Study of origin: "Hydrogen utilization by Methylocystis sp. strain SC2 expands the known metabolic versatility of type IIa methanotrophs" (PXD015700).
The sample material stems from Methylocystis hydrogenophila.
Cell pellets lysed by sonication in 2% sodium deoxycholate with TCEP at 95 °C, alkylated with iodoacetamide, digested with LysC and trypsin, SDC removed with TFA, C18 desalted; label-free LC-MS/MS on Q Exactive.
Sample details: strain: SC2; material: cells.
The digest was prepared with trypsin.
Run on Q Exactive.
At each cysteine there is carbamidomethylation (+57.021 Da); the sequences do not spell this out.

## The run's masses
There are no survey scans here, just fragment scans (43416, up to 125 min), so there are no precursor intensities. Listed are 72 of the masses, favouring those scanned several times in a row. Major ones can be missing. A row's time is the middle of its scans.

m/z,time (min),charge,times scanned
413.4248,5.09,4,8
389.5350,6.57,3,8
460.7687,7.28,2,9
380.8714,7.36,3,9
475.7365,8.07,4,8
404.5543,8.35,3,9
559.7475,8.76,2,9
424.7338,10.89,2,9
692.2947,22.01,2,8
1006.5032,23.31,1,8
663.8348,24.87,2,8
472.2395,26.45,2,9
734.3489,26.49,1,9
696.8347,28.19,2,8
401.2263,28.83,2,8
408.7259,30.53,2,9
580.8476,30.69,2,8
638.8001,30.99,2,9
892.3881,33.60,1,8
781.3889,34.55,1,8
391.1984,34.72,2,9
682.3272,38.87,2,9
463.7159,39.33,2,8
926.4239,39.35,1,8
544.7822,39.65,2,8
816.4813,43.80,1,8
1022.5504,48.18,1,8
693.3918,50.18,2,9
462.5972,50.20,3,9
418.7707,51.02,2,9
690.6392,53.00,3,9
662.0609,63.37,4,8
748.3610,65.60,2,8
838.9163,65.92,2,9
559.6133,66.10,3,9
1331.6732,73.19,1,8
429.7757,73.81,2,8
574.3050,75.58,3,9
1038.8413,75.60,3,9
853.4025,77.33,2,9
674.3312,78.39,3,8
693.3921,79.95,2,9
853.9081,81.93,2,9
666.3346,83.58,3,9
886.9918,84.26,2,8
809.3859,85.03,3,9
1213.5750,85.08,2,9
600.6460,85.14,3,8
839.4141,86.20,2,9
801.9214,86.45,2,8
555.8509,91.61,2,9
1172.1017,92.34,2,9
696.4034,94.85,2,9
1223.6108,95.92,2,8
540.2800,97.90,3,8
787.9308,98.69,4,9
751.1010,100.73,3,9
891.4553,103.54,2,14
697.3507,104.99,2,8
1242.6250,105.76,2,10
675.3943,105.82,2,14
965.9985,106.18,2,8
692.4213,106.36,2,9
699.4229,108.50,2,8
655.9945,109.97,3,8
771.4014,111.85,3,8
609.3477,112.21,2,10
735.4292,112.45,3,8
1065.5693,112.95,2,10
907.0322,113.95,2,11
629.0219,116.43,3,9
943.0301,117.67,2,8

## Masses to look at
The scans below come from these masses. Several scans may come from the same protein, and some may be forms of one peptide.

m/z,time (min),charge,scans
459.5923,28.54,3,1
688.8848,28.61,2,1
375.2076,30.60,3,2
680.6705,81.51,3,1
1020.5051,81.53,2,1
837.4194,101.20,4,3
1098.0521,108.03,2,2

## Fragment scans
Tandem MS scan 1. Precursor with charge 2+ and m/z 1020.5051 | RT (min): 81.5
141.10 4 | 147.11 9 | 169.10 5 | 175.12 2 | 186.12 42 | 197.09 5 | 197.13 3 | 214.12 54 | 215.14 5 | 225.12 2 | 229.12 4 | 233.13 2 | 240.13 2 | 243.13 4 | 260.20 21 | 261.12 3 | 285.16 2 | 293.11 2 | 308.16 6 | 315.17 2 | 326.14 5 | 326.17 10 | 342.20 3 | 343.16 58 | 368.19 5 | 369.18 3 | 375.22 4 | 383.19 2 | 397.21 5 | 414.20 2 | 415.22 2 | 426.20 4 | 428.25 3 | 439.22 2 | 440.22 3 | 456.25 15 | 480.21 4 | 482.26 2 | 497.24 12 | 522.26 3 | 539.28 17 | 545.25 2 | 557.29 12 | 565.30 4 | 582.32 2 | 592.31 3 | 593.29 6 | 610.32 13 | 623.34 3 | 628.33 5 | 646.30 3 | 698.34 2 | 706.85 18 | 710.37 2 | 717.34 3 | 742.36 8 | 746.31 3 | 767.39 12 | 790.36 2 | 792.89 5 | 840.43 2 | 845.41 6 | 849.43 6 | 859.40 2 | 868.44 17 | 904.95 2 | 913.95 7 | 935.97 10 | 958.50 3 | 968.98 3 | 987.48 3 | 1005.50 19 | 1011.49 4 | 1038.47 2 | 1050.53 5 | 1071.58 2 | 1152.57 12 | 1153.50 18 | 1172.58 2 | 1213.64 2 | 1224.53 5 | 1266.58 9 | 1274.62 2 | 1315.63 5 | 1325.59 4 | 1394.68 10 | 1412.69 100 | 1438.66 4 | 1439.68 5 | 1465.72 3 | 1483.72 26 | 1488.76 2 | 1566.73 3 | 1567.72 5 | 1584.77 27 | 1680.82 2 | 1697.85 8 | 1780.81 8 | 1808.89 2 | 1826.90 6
Interpretation: NVELTAPYFHTGSTFDLK
Probability correct: 99%
Source protein: Cytochrome c biogenesis protein CcsA (ccpA, A0A9W6GRS8, Methylocystis echinoides)
Interpreted peaks: 141.10: internal AP-28, 147.11: y1, 169.10: internal AP, 186.12: a2, 197.09: b2-17, 197.13: internal LT-18, 214.12: b2, 215.14: internal LT, 225.12: internal EL-18, 229.12: internal VE, 233.13: internal PY-28, 243.13: internal EL, 260.20: y2, 261.12: internal PY, 315.17: a3, 326.14: b3-17, 342.20: internal VEL, 343.16: b3, 375.22: y3, 415.22: internal ELTA, 428.25: a4, 439.22: b4-17, 456.25: b4, 539.28: b5-18, 545.25: internal PYFH, 557.29: b5, 610.32: b6-18, 623.34: y5, 628.33: b6, 646.30: internal PYFHT, 706.85: y12^2, 710.37: y6, 742.36: y13^2, 767.39: y7, 792.89: y14^2, 840.43: y15-18^2, 849.43: y15^2, 868.44: y8, 904.95: y16-18^2, 913.95: y16^2, 987.48: y9-18, 1005.50: y9, 1152.57: y10, 1172.58: b10, 1315.63: y11, 1394.68: y12-18, 1412.69: y12, 1465.72: y13-18, 1483.72: y13, 1584.77: y14, 1680.82: y15-17, 1697.85: y15, 1780.81: b16, 1808.89: y16-18, 1826.90: y16

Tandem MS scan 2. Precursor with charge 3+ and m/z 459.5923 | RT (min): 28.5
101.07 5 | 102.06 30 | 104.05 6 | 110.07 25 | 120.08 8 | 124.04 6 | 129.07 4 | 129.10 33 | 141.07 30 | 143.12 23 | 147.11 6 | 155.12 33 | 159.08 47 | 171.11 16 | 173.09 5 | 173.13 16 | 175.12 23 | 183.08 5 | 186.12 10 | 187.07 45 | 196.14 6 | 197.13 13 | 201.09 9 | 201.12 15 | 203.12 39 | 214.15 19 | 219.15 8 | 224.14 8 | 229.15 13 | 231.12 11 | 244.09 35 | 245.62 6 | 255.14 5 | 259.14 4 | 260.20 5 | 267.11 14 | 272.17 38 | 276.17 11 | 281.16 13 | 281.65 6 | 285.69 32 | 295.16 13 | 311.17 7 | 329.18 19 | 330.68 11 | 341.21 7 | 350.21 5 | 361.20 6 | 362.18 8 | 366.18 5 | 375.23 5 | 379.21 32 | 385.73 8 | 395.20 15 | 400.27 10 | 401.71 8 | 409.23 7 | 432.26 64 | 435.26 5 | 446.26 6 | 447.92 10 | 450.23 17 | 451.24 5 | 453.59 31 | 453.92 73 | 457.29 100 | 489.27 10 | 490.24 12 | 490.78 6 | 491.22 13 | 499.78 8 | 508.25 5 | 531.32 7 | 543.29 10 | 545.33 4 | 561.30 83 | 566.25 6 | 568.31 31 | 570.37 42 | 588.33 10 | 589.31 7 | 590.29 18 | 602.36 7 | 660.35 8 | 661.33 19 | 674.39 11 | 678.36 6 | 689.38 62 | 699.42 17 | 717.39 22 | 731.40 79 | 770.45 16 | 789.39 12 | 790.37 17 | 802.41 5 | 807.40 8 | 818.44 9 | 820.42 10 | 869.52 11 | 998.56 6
Interpretation: QLHEVAELGKPR
Probability correct: 99%
Source protein: Uncharacterized protein (F7D13_15245, A0ABX6EKF6, Methylocystis rosea)
Interpreted peaks: 101.07: a1, 102.06: immonium E, 110.07: immonium H, 143.12: internal VA-28, 171.11: internal VA, 173.09: internal AE-28, 175.12: y1, 183.08: internal AE-18, 186.12: internal GK, 201.09: internal AE, 214.15: a2, 224.14: b2-18, 229.15: y4^2, 245.62: b4-18^2, 255.14: y2-17, 267.11: internal HE, 272.17: y2, 285.69: y5^2, 295.16: b5-18^2, 330.68: b6-18^2, 341.21: y6-18^2, 350.21: y6^2, 361.20: b3-18, 362.18: b3-17, 366.18: internal HEV, 379.21: b3, 385.73: y7^2, 395.20: b7-18^2, 400.27: y3, 435.26: y8^2, 453.59: prec-18^3, 453.92: prec-17^3, 457.29: y4, 490.24: b4-18, 490.78: y9-18^2, 491.22: b4-17, 499.78: y9^2, 508.25: b4, 568.31: y10^2, 570.37: y5, 589.31: b5-18, 590.29: b5-17, 660.35: b6-18, 661.33: b6-17, 678.36: b6, 699.42: y6, 770.45: y7, 789.39: b7-18, 790.37: b7-17, 807.40: b7, 869.52: y8, 998.56: y9
Likely also present: GEGLEGVTR (2+), giving 187.07: b2, 244.09: b3, 276.17: y2, 375.23: y3, 432.26: y4, 561.30: y5, 674.39: y6, 731.40: y7

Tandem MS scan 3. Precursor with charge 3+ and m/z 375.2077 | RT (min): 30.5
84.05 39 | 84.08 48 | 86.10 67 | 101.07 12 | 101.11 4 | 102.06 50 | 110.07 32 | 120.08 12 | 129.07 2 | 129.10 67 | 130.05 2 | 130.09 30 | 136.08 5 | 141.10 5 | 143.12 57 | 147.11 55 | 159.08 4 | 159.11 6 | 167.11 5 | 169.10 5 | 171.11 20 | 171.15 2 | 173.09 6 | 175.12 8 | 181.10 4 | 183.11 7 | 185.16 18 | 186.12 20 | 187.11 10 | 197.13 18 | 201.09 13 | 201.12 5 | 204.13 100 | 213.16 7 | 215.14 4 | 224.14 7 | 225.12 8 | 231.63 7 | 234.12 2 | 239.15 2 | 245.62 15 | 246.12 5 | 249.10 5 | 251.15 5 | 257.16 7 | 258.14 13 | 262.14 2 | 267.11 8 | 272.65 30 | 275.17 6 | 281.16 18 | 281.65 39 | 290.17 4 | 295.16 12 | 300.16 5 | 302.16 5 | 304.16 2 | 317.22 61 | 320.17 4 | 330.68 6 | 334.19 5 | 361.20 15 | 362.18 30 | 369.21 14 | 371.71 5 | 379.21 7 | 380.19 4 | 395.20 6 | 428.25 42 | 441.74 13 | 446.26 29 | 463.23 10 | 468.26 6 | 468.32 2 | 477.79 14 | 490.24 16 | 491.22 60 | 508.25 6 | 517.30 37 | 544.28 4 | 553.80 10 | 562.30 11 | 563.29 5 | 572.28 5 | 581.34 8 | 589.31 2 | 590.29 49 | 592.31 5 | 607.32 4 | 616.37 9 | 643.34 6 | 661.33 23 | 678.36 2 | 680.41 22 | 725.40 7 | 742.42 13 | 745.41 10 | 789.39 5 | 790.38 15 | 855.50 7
Against scan 2, this peptide measures about 253.15 Da lighter. Recurring here: scan 2's b3, b4 and b6. Moved by the same mass, divided by the ion's charge: scan 2's y3 to 147.11 (y1 here), y4 to 204.13 (y2 here), y5 to 317.22 (y3 here), y5^2 to 159.11 (y3^2 here), y6 to 446.26 (y4 here).
Interpretation: QLHEVAELGK
Probability correct: 99%
Source protein: Uncharacterized protein (F7D13_15245, A0ABX6EKF6, Methylocystis rosea)
Interpreted peaks: 84.05: immonium E-18, 84.08: immonium K-17, 86.10: immonium L/I, 101.07: a1, 101.11: immonium K, 102.06: immonium E, 110.07: immonium H, 129.10: y1-18, 130.09: y1-17, 143.12: internal VA-28, 147.11: y1, 159.11: y3^2, 171.11: internal VA, 173.09: internal AE-28, 181.10: b3-18^2, 186.12: y2-18, 187.11: y2-17, 201.09: internal AE, 204.13: y2, 224.14: b2-18, 225.12: b2-17, 245.62: b4-18^2, 249.10: internal HE-18, 251.15: internal LH, 267.11: internal HE, 295.16: b5-18^2, 300.16: internal EVA, 304.16: b5^2, 317.22: y3, 330.68: b6-18^2, 361.20: b3-18, 362.18: b3-17, 369.21: prec-18^3, 379.21: b3, 380.19: internal LHE, 395.20: b7-18^2, 428.25: y4-18, 441.74: y8^2, 446.26: y4, 490.24: b4-18, 491.22: b4-17, 508.25: b4, 517.30: y5, 589.31: b5-18, 590.29: b5-17, 607.32: b5, 616.37: y6, 661.33: b6-17, 678.36: b6, 745.41: y7, 789.39: b7-18, 790.38: b7-17

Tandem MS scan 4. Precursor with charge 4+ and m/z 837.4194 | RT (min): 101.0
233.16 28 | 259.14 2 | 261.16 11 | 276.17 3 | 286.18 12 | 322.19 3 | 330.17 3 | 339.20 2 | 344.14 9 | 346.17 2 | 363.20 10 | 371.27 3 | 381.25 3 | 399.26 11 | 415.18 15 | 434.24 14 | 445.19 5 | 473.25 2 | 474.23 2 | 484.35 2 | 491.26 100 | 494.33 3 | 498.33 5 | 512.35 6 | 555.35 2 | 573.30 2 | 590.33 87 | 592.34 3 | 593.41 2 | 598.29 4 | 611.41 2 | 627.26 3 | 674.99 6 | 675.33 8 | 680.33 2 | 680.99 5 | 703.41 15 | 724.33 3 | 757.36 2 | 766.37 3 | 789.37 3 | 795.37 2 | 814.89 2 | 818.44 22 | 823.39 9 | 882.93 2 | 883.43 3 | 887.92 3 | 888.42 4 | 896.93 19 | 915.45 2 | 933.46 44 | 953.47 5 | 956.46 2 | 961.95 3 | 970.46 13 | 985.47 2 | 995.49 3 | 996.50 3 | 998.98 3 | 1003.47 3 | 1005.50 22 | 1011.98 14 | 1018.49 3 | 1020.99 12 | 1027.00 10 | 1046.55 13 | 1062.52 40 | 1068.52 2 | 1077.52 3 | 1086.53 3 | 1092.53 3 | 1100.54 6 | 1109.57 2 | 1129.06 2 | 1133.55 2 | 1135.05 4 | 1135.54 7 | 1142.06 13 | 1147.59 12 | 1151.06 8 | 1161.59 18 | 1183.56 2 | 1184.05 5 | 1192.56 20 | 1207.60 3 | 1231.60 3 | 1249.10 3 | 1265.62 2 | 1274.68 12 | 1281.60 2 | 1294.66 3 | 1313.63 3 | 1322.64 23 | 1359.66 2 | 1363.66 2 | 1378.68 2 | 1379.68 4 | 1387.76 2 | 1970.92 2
Interpretation: LFPTTDPDHKEPLQTANFFTIDDIVGASTR
Probability correct: 99%
Source protein: Uncharacterized protein (F7D13_15245, A0ABX6EKF6, Methylocystis rosea)
Interpreted peaks: 233.16: a2, 259.14: y2-17, 261.16: b2, 276.17: y2, 330.17: internal TID, 339.20: internal PLQ, 344.14: internal IDD, 346.17: y3-17, 363.20: y3, 415.18: internal PTTD, 434.24: y4, 445.19: internal TIDD, 473.25: y5-18, 474.23: y5-17, 491.26: y5, 573.30: y6-17, 590.33: y6, 627.26: internal PTTDPD, 703.41: y7, 818.44: y8, 915.45: y9-18, 933.46: y9, 953.47: b17^2, 995.49: b27^3, 1018.49: b18-17^2, 1027.00: b18^2, 1046.55: y10, 1100.54: b19^2, 1135.54: b10-17, 1142.06: b20-18^2, 1147.59: y11, 1151.06: b20^2, 1207.60: b21^2, 1281.60: b11, 1294.66: y12, 1313.63: b23-18^2, 1322.64: b23^2

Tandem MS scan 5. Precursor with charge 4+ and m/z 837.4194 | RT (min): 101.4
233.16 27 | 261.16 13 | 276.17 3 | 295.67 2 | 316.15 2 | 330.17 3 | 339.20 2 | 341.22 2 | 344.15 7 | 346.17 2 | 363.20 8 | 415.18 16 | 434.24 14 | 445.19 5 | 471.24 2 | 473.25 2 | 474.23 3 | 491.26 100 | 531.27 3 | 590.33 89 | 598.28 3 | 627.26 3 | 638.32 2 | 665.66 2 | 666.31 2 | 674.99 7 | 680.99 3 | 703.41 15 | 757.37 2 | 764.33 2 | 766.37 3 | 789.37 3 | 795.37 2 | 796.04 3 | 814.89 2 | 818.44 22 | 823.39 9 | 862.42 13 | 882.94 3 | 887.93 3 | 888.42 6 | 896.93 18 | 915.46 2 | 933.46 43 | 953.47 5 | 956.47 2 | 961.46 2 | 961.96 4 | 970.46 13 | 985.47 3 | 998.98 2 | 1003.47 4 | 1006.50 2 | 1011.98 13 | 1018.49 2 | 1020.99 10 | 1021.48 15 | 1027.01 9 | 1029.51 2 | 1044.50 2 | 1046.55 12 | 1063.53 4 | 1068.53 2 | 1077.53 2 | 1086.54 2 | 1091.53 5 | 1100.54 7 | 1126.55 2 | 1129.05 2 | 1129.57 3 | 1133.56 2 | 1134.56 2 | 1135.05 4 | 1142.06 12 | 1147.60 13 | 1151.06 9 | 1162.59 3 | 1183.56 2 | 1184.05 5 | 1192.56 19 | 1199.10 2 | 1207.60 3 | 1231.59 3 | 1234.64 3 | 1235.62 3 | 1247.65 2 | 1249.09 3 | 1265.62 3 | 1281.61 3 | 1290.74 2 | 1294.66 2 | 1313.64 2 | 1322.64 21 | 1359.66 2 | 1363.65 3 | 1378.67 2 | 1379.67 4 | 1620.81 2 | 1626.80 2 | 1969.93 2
Same precursor as scan 4 and at about the same time. The peaks in common include scan 4's y5, y6, y7, y8, y9, y10, y11 and y12.
Interpretation: LFPTTDPDHKEPLQTANFFTIDDIVGASTR
Probability correct: 99%
Source protein: Uncharacterized protein (F7D13_15245, A0ABX6EKF6, Methylocystis rosea)
Interpreted peaks: 233.16: a2, 261.16: b2, 276.17: y2, 295.67: y6^2, 330.17: internal TID, 339.20: internal PLQ, 341.22: internal IVGA, 344.15: internal IDD, 346.17: y3-17, 363.20: y3, 415.18: internal PTTD, 434.24: y4, 445.19: internal TIDD, 473.25: y5-18, 474.23: y5-17, 491.26: y5, 590.33: y6, 627.26: internal PTTDPD, 703.41: y7, 818.44: y8, 887.93: b16-17^2, 915.46: y9-18, 933.46: y9, 953.47: b17^2, 1018.49: b18-17^2, 1027.01: b18^2, 1029.51: y28^3, 1046.55: y10, 1091.53: b19-18^2, 1100.54: b19^2, 1129.57: y11-18, 1134.56: b10-18, 1142.06: b20-18^2, 1147.60: y11, 1151.06: b20^2, 1199.10: b21-17^2, 1207.60: b21^2, 1281.61: b11, 1294.66: y12, 1313.64: b23-18^2, 1322.64: b23^2, 1378.67: b12, 1626.80: y15

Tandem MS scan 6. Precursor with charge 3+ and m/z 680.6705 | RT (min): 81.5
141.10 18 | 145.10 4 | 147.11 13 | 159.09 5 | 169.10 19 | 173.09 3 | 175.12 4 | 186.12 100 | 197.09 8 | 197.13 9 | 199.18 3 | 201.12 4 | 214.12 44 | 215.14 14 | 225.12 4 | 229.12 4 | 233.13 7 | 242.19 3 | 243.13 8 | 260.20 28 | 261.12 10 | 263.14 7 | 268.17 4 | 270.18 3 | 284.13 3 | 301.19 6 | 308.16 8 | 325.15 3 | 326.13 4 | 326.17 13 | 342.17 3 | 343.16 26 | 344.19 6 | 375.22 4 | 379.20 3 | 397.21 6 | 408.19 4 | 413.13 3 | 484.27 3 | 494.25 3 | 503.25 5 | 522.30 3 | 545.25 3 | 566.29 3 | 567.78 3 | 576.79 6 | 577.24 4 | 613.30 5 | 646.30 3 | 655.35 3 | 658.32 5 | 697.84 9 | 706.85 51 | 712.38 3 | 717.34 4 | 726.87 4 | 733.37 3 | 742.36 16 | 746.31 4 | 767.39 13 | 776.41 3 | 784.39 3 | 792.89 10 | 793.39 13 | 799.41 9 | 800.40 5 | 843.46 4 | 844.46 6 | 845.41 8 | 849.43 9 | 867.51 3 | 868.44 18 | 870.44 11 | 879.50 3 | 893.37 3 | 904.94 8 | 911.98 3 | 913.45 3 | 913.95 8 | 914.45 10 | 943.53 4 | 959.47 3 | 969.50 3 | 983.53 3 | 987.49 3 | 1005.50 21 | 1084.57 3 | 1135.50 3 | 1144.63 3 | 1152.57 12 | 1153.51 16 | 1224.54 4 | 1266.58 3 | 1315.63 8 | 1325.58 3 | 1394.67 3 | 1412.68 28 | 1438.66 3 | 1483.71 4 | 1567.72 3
The same neutral mass as scan 1, in a different charge state and at about the same time. The peaks in common include scan 1's y11, y12, y12^2, y13, y13^2, y14^2, y15^2 and y16^2.
Interpretation: NVELTAPYFHTGSTFDLK
Probability correct: 99%
Source protein: Cytochrome c biogenesis protein CcsA (ccpA, A0A9W6GRS8, Methylocystis echinoides)
Interpreted peaks: 141.10: internal AP-28, 145.10: internal TA-28, 147.11: y1, 169.10: internal AP, 173.09: internal TA, 186.12: a2, 197.09: b2-17, 197.13: internal LT-18, 201.12: internal VE-28, 214.12: b2, 215.14: internal LT, 225.12: internal EL-18, 229.12: internal VE, 233.13: internal PY-28, 242.19: y2-18, 243.13: internal EL, 260.20: y2, 261.12: internal PY, 325.15: b3-18, 326.13: b3-17, 343.16: b3, 375.22: y3, 408.19: internal PYF, 494.25: y9-18^2, 503.25: y9^2, 522.30: y4, 545.25: internal PYFH, 567.78: y10-18^2, 576.79: y10^2, 646.30: internal PYFHT, 658.32: y11^2, 697.84: y12-18^2, 706.85: y12^2, 733.37: y13-18^2, 742.36: y13^2, 767.39: y7, 792.89: y14^2, 793.39: y14^2 13C, 849.43: y15^2, 868.44: y8, 870.44: b8-18, 904.94: y16-18^2, 913.95: y16^2, 914.45: y16^2 13C, 987.49: y9-18, 1005.50: y9, 1152.57: y10, 1315.63: y11, 1394.67: y12-18, 1412.68: y12, 1483.71: y13

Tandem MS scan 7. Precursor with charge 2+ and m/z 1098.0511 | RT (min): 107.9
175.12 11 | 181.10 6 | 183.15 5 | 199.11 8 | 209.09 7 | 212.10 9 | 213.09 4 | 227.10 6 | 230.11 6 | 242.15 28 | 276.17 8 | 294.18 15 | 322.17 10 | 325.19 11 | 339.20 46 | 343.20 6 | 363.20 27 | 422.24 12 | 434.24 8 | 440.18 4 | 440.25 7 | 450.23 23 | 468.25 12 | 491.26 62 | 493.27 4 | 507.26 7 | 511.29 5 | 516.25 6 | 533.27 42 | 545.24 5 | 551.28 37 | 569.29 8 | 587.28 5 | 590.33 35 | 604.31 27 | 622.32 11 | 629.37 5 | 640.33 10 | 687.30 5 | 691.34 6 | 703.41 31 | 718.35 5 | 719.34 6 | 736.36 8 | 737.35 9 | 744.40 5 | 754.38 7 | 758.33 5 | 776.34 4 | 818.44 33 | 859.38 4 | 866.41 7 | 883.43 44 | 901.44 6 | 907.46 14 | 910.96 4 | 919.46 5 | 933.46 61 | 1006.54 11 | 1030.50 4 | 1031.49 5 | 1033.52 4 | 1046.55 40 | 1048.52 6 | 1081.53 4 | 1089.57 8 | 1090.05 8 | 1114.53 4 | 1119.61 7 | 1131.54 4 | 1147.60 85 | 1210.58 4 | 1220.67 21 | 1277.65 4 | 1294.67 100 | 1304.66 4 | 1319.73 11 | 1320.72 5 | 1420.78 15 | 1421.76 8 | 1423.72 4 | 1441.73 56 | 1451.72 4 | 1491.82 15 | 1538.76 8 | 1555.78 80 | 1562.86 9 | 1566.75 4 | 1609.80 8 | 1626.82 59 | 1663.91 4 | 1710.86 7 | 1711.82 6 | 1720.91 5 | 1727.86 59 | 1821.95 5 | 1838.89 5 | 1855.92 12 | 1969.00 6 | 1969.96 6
Against scan 4, the neutral mass is about 1151.56 Da lighter. Shared peaks include that scan's y5, y6, y7, y8, y9, y10, y11 and y12.
Interpretation: EPLQTANFFTIDDIVGASTR
Probability correct: 99%
Source protein: Uncharacterized protein (F7D13_15245, A0ABX6EKF6, Methylocystis rosea)
Interpreted peaks: 175.12: y1, 199.11: a2, 209.09: b2-18, 212.10: internal QT-18, 227.10: b2, 230.11: internal QT, 242.15: internal LQ, 276.17: y2, 322.17: b3-18, 325.19: internal LQT-18, 339.20: internal PLQ, 343.20: internal LQT, 363.20: y3, 440.25: a4, 450.23: b4-18, 468.25: b4, 491.26: y5, 511.29: internal PLQTA, 551.28: b5-18, 569.29: b5, 590.33: y6, 622.32: b6-18, 640.33: b6, 703.41: y7, 736.36: b7-18, 737.35: b7-17, 754.38: b7, 818.44: y8, 883.43: b8-18, 901.44: b8, 919.46: y17-18^2, 933.46: y9, 1030.50: b9-18, 1031.49: b9-17, 1033.52: y19^2, 1046.55: y10, 1131.54: b10-18, 1147.60: y11, 1294.67: y12, 1423.72: y13-18, 1441.73: y13, 1538.76: y14-17, 1555.78: y14, 1626.82: y15, 1727.86: y16, 1838.89: y17-17, 1855.92: y17, 1969.00: y18

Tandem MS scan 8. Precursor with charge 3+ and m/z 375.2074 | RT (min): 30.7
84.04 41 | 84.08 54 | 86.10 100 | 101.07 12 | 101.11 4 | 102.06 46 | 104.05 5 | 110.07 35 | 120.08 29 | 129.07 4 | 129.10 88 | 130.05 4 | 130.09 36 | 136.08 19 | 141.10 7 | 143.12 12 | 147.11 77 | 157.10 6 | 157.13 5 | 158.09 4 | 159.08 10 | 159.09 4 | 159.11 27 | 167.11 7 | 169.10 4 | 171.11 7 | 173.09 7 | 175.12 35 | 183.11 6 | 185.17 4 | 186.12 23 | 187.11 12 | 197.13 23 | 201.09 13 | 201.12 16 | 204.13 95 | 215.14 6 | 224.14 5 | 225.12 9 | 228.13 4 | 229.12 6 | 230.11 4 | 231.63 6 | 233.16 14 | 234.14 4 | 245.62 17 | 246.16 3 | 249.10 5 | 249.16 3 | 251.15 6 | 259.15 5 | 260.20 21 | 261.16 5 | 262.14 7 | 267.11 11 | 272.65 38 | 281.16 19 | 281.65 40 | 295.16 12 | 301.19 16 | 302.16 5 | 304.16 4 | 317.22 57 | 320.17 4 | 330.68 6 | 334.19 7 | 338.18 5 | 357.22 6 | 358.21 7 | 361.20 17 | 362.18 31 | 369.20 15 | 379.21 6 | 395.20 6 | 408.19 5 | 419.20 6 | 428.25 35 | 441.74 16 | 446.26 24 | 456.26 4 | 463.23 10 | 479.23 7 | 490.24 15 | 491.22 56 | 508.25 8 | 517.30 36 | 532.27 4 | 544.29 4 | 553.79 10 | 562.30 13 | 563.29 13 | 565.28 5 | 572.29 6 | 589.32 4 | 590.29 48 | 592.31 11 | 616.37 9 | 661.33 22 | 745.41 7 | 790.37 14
The same precursor as scan 3 and at about the same time. The peaks in common include scan 3's y2, y3, y3^2, y4, y5, y6, y7 and y8^2.
Interpretation: QLHEVAELGK
Probability correct: 99%
Source protein: Uncharacterized protein (F7D13_15245, A0ABX6EKF6, Methylocystis rosea)
Interpreted peaks: 84.04: immonium E-18, 84.08: immonium K-17, 86.10: immonium L/I, 101.07: a1, 101.11: immonium K, 102.06: immonium E, 110.07: immonium H, 129.10: y1-18, 130.09: y1-17, 143.12: internal VA-28, 147.11: y1, 159.11: y3^2, 171.11: internal VA, 173.09: internal AE-28, 186.12: y2-18, 187.11: y2-17, 201.09: internal AE, 201.12: internal EV-28, 204.13: y2, 224.14: b2-18, 225.12: b2-17, 229.12: internal EV, 245.62: b4-18^2, 249.10: internal HE-18, 251.15: internal LH, 259.15: y5^2, 267.11: internal HE, 295.16: b5-18^2, 304.16: b5^2, 317.22: y3, 330.68: b6-18^2, 361.20: b3-18, 362.18: b3-17, 369.20: prec-18^3, 379.21: b3, 395.20: b7-18^2, 428.25: y4-18, 441.74: y8^2, 446.26: y4, 490.24: b4-18, 491.22: b4-17, 508.25: b4, 517.30: y5, 590.29: b5-17, 616.37: y6, 661.33: b6-17, 745.41: y7, 790.37: b7-17

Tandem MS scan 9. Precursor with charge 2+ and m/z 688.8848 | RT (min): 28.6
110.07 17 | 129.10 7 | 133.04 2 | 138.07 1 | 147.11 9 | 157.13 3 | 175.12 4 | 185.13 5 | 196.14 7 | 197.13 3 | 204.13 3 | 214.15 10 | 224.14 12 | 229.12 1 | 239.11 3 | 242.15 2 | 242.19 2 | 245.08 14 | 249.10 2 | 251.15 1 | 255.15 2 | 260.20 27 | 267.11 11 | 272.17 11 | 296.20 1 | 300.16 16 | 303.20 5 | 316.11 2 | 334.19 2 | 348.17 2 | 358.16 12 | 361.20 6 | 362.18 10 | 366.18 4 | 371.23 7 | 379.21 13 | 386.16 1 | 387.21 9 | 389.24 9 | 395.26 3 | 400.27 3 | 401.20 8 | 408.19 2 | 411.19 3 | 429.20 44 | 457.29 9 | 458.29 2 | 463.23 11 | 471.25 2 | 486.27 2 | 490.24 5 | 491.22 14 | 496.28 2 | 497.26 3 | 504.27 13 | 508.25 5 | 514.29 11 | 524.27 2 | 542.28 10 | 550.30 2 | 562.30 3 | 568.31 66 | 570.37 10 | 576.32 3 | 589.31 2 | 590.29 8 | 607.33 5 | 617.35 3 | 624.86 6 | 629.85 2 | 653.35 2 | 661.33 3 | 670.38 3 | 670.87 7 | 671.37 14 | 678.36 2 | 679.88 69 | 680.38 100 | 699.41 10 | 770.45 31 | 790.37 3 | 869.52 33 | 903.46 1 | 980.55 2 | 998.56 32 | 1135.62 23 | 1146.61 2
Same neutral mass as scan 2, in a different charge state and at about the same time. Recurring here: that scan's y3, y4, y5, y6, y7, y8, y9 and y10^2.
Interpretation: QLHEVAELGKPR
Probability correct: 99%
Source protein: Uncharacterized protein (F7D13_15245, A0ABX6EKF6, Methylocystis rosea)
Interpreted peaks: 110.07: immonium H, 175.12: y1, 214.15: a2, 224.14: b2-18, 229.12: internal EV, 239.11: internal HE-28, 242.15: b2, 249.10: internal HE-18, 251.15: internal LH, 255.15: y2-17, 267.11: internal HE, 272.17: y2, 300.16: internal EVA, 348.17: internal HEV-18, 361.20: b3-18, 362.18: b3-17, 366.18: internal HEV, 379.21: b3, 400.27: y3, 429.20: internal EVAE, 457.29: y4, 490.24: b4-18, 491.22: b4-17, 508.25: b4, 568.31: y10^2, 570.37: y5, 589.31: b5-18, 590.29: b5-17, 607.33: b5, 624.86: y11^2, 661.33: b6-17, 678.36: b6, 679.88: prec-18^2, 680.38: prec-17^2, 699.41: y6, 770.45: y7, 790.37: b7-17, 869.52: y8, 903.46: b8-17, 980.55: y9-18, 998.56: y9, 1135.62: y10

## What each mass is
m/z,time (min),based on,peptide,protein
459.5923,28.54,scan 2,QLHEVAELGKPR,Uncharacterized protein (A0ABX6EKF6)
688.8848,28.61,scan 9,QLHEVAELGKPR,Uncharacterized protein (A0ABX6EKF6)
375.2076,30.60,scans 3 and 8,QLHEVAELGK,Uncharacterized protein (A0ABX6EKF6)
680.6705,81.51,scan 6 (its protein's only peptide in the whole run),NVELTAPYFHTGSTFDLK,ccpA (rests on one peptide)
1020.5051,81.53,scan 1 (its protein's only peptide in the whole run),NVELTAPYFHTGSTFDLK,ccpA (rests on one peptide)
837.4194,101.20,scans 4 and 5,LFPTTDPDHKEPLQTANFFTIDDIVGASTR,Uncharacterized protein (A0ABX6EKF6)
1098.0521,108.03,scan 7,EPLQTANFFTIDDIVGASTR,Uncharacterized protein (A0ABX6EKF6)

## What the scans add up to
- Scans 2, 3, 4, 5, 7, 8 and 9: 4 peptides of Uncharacterized protein (F7D13_15245, A0ABX6EKF6, Methylocystis rosea). These scans cover residues 150-179 and 222-233 of its 361 residues.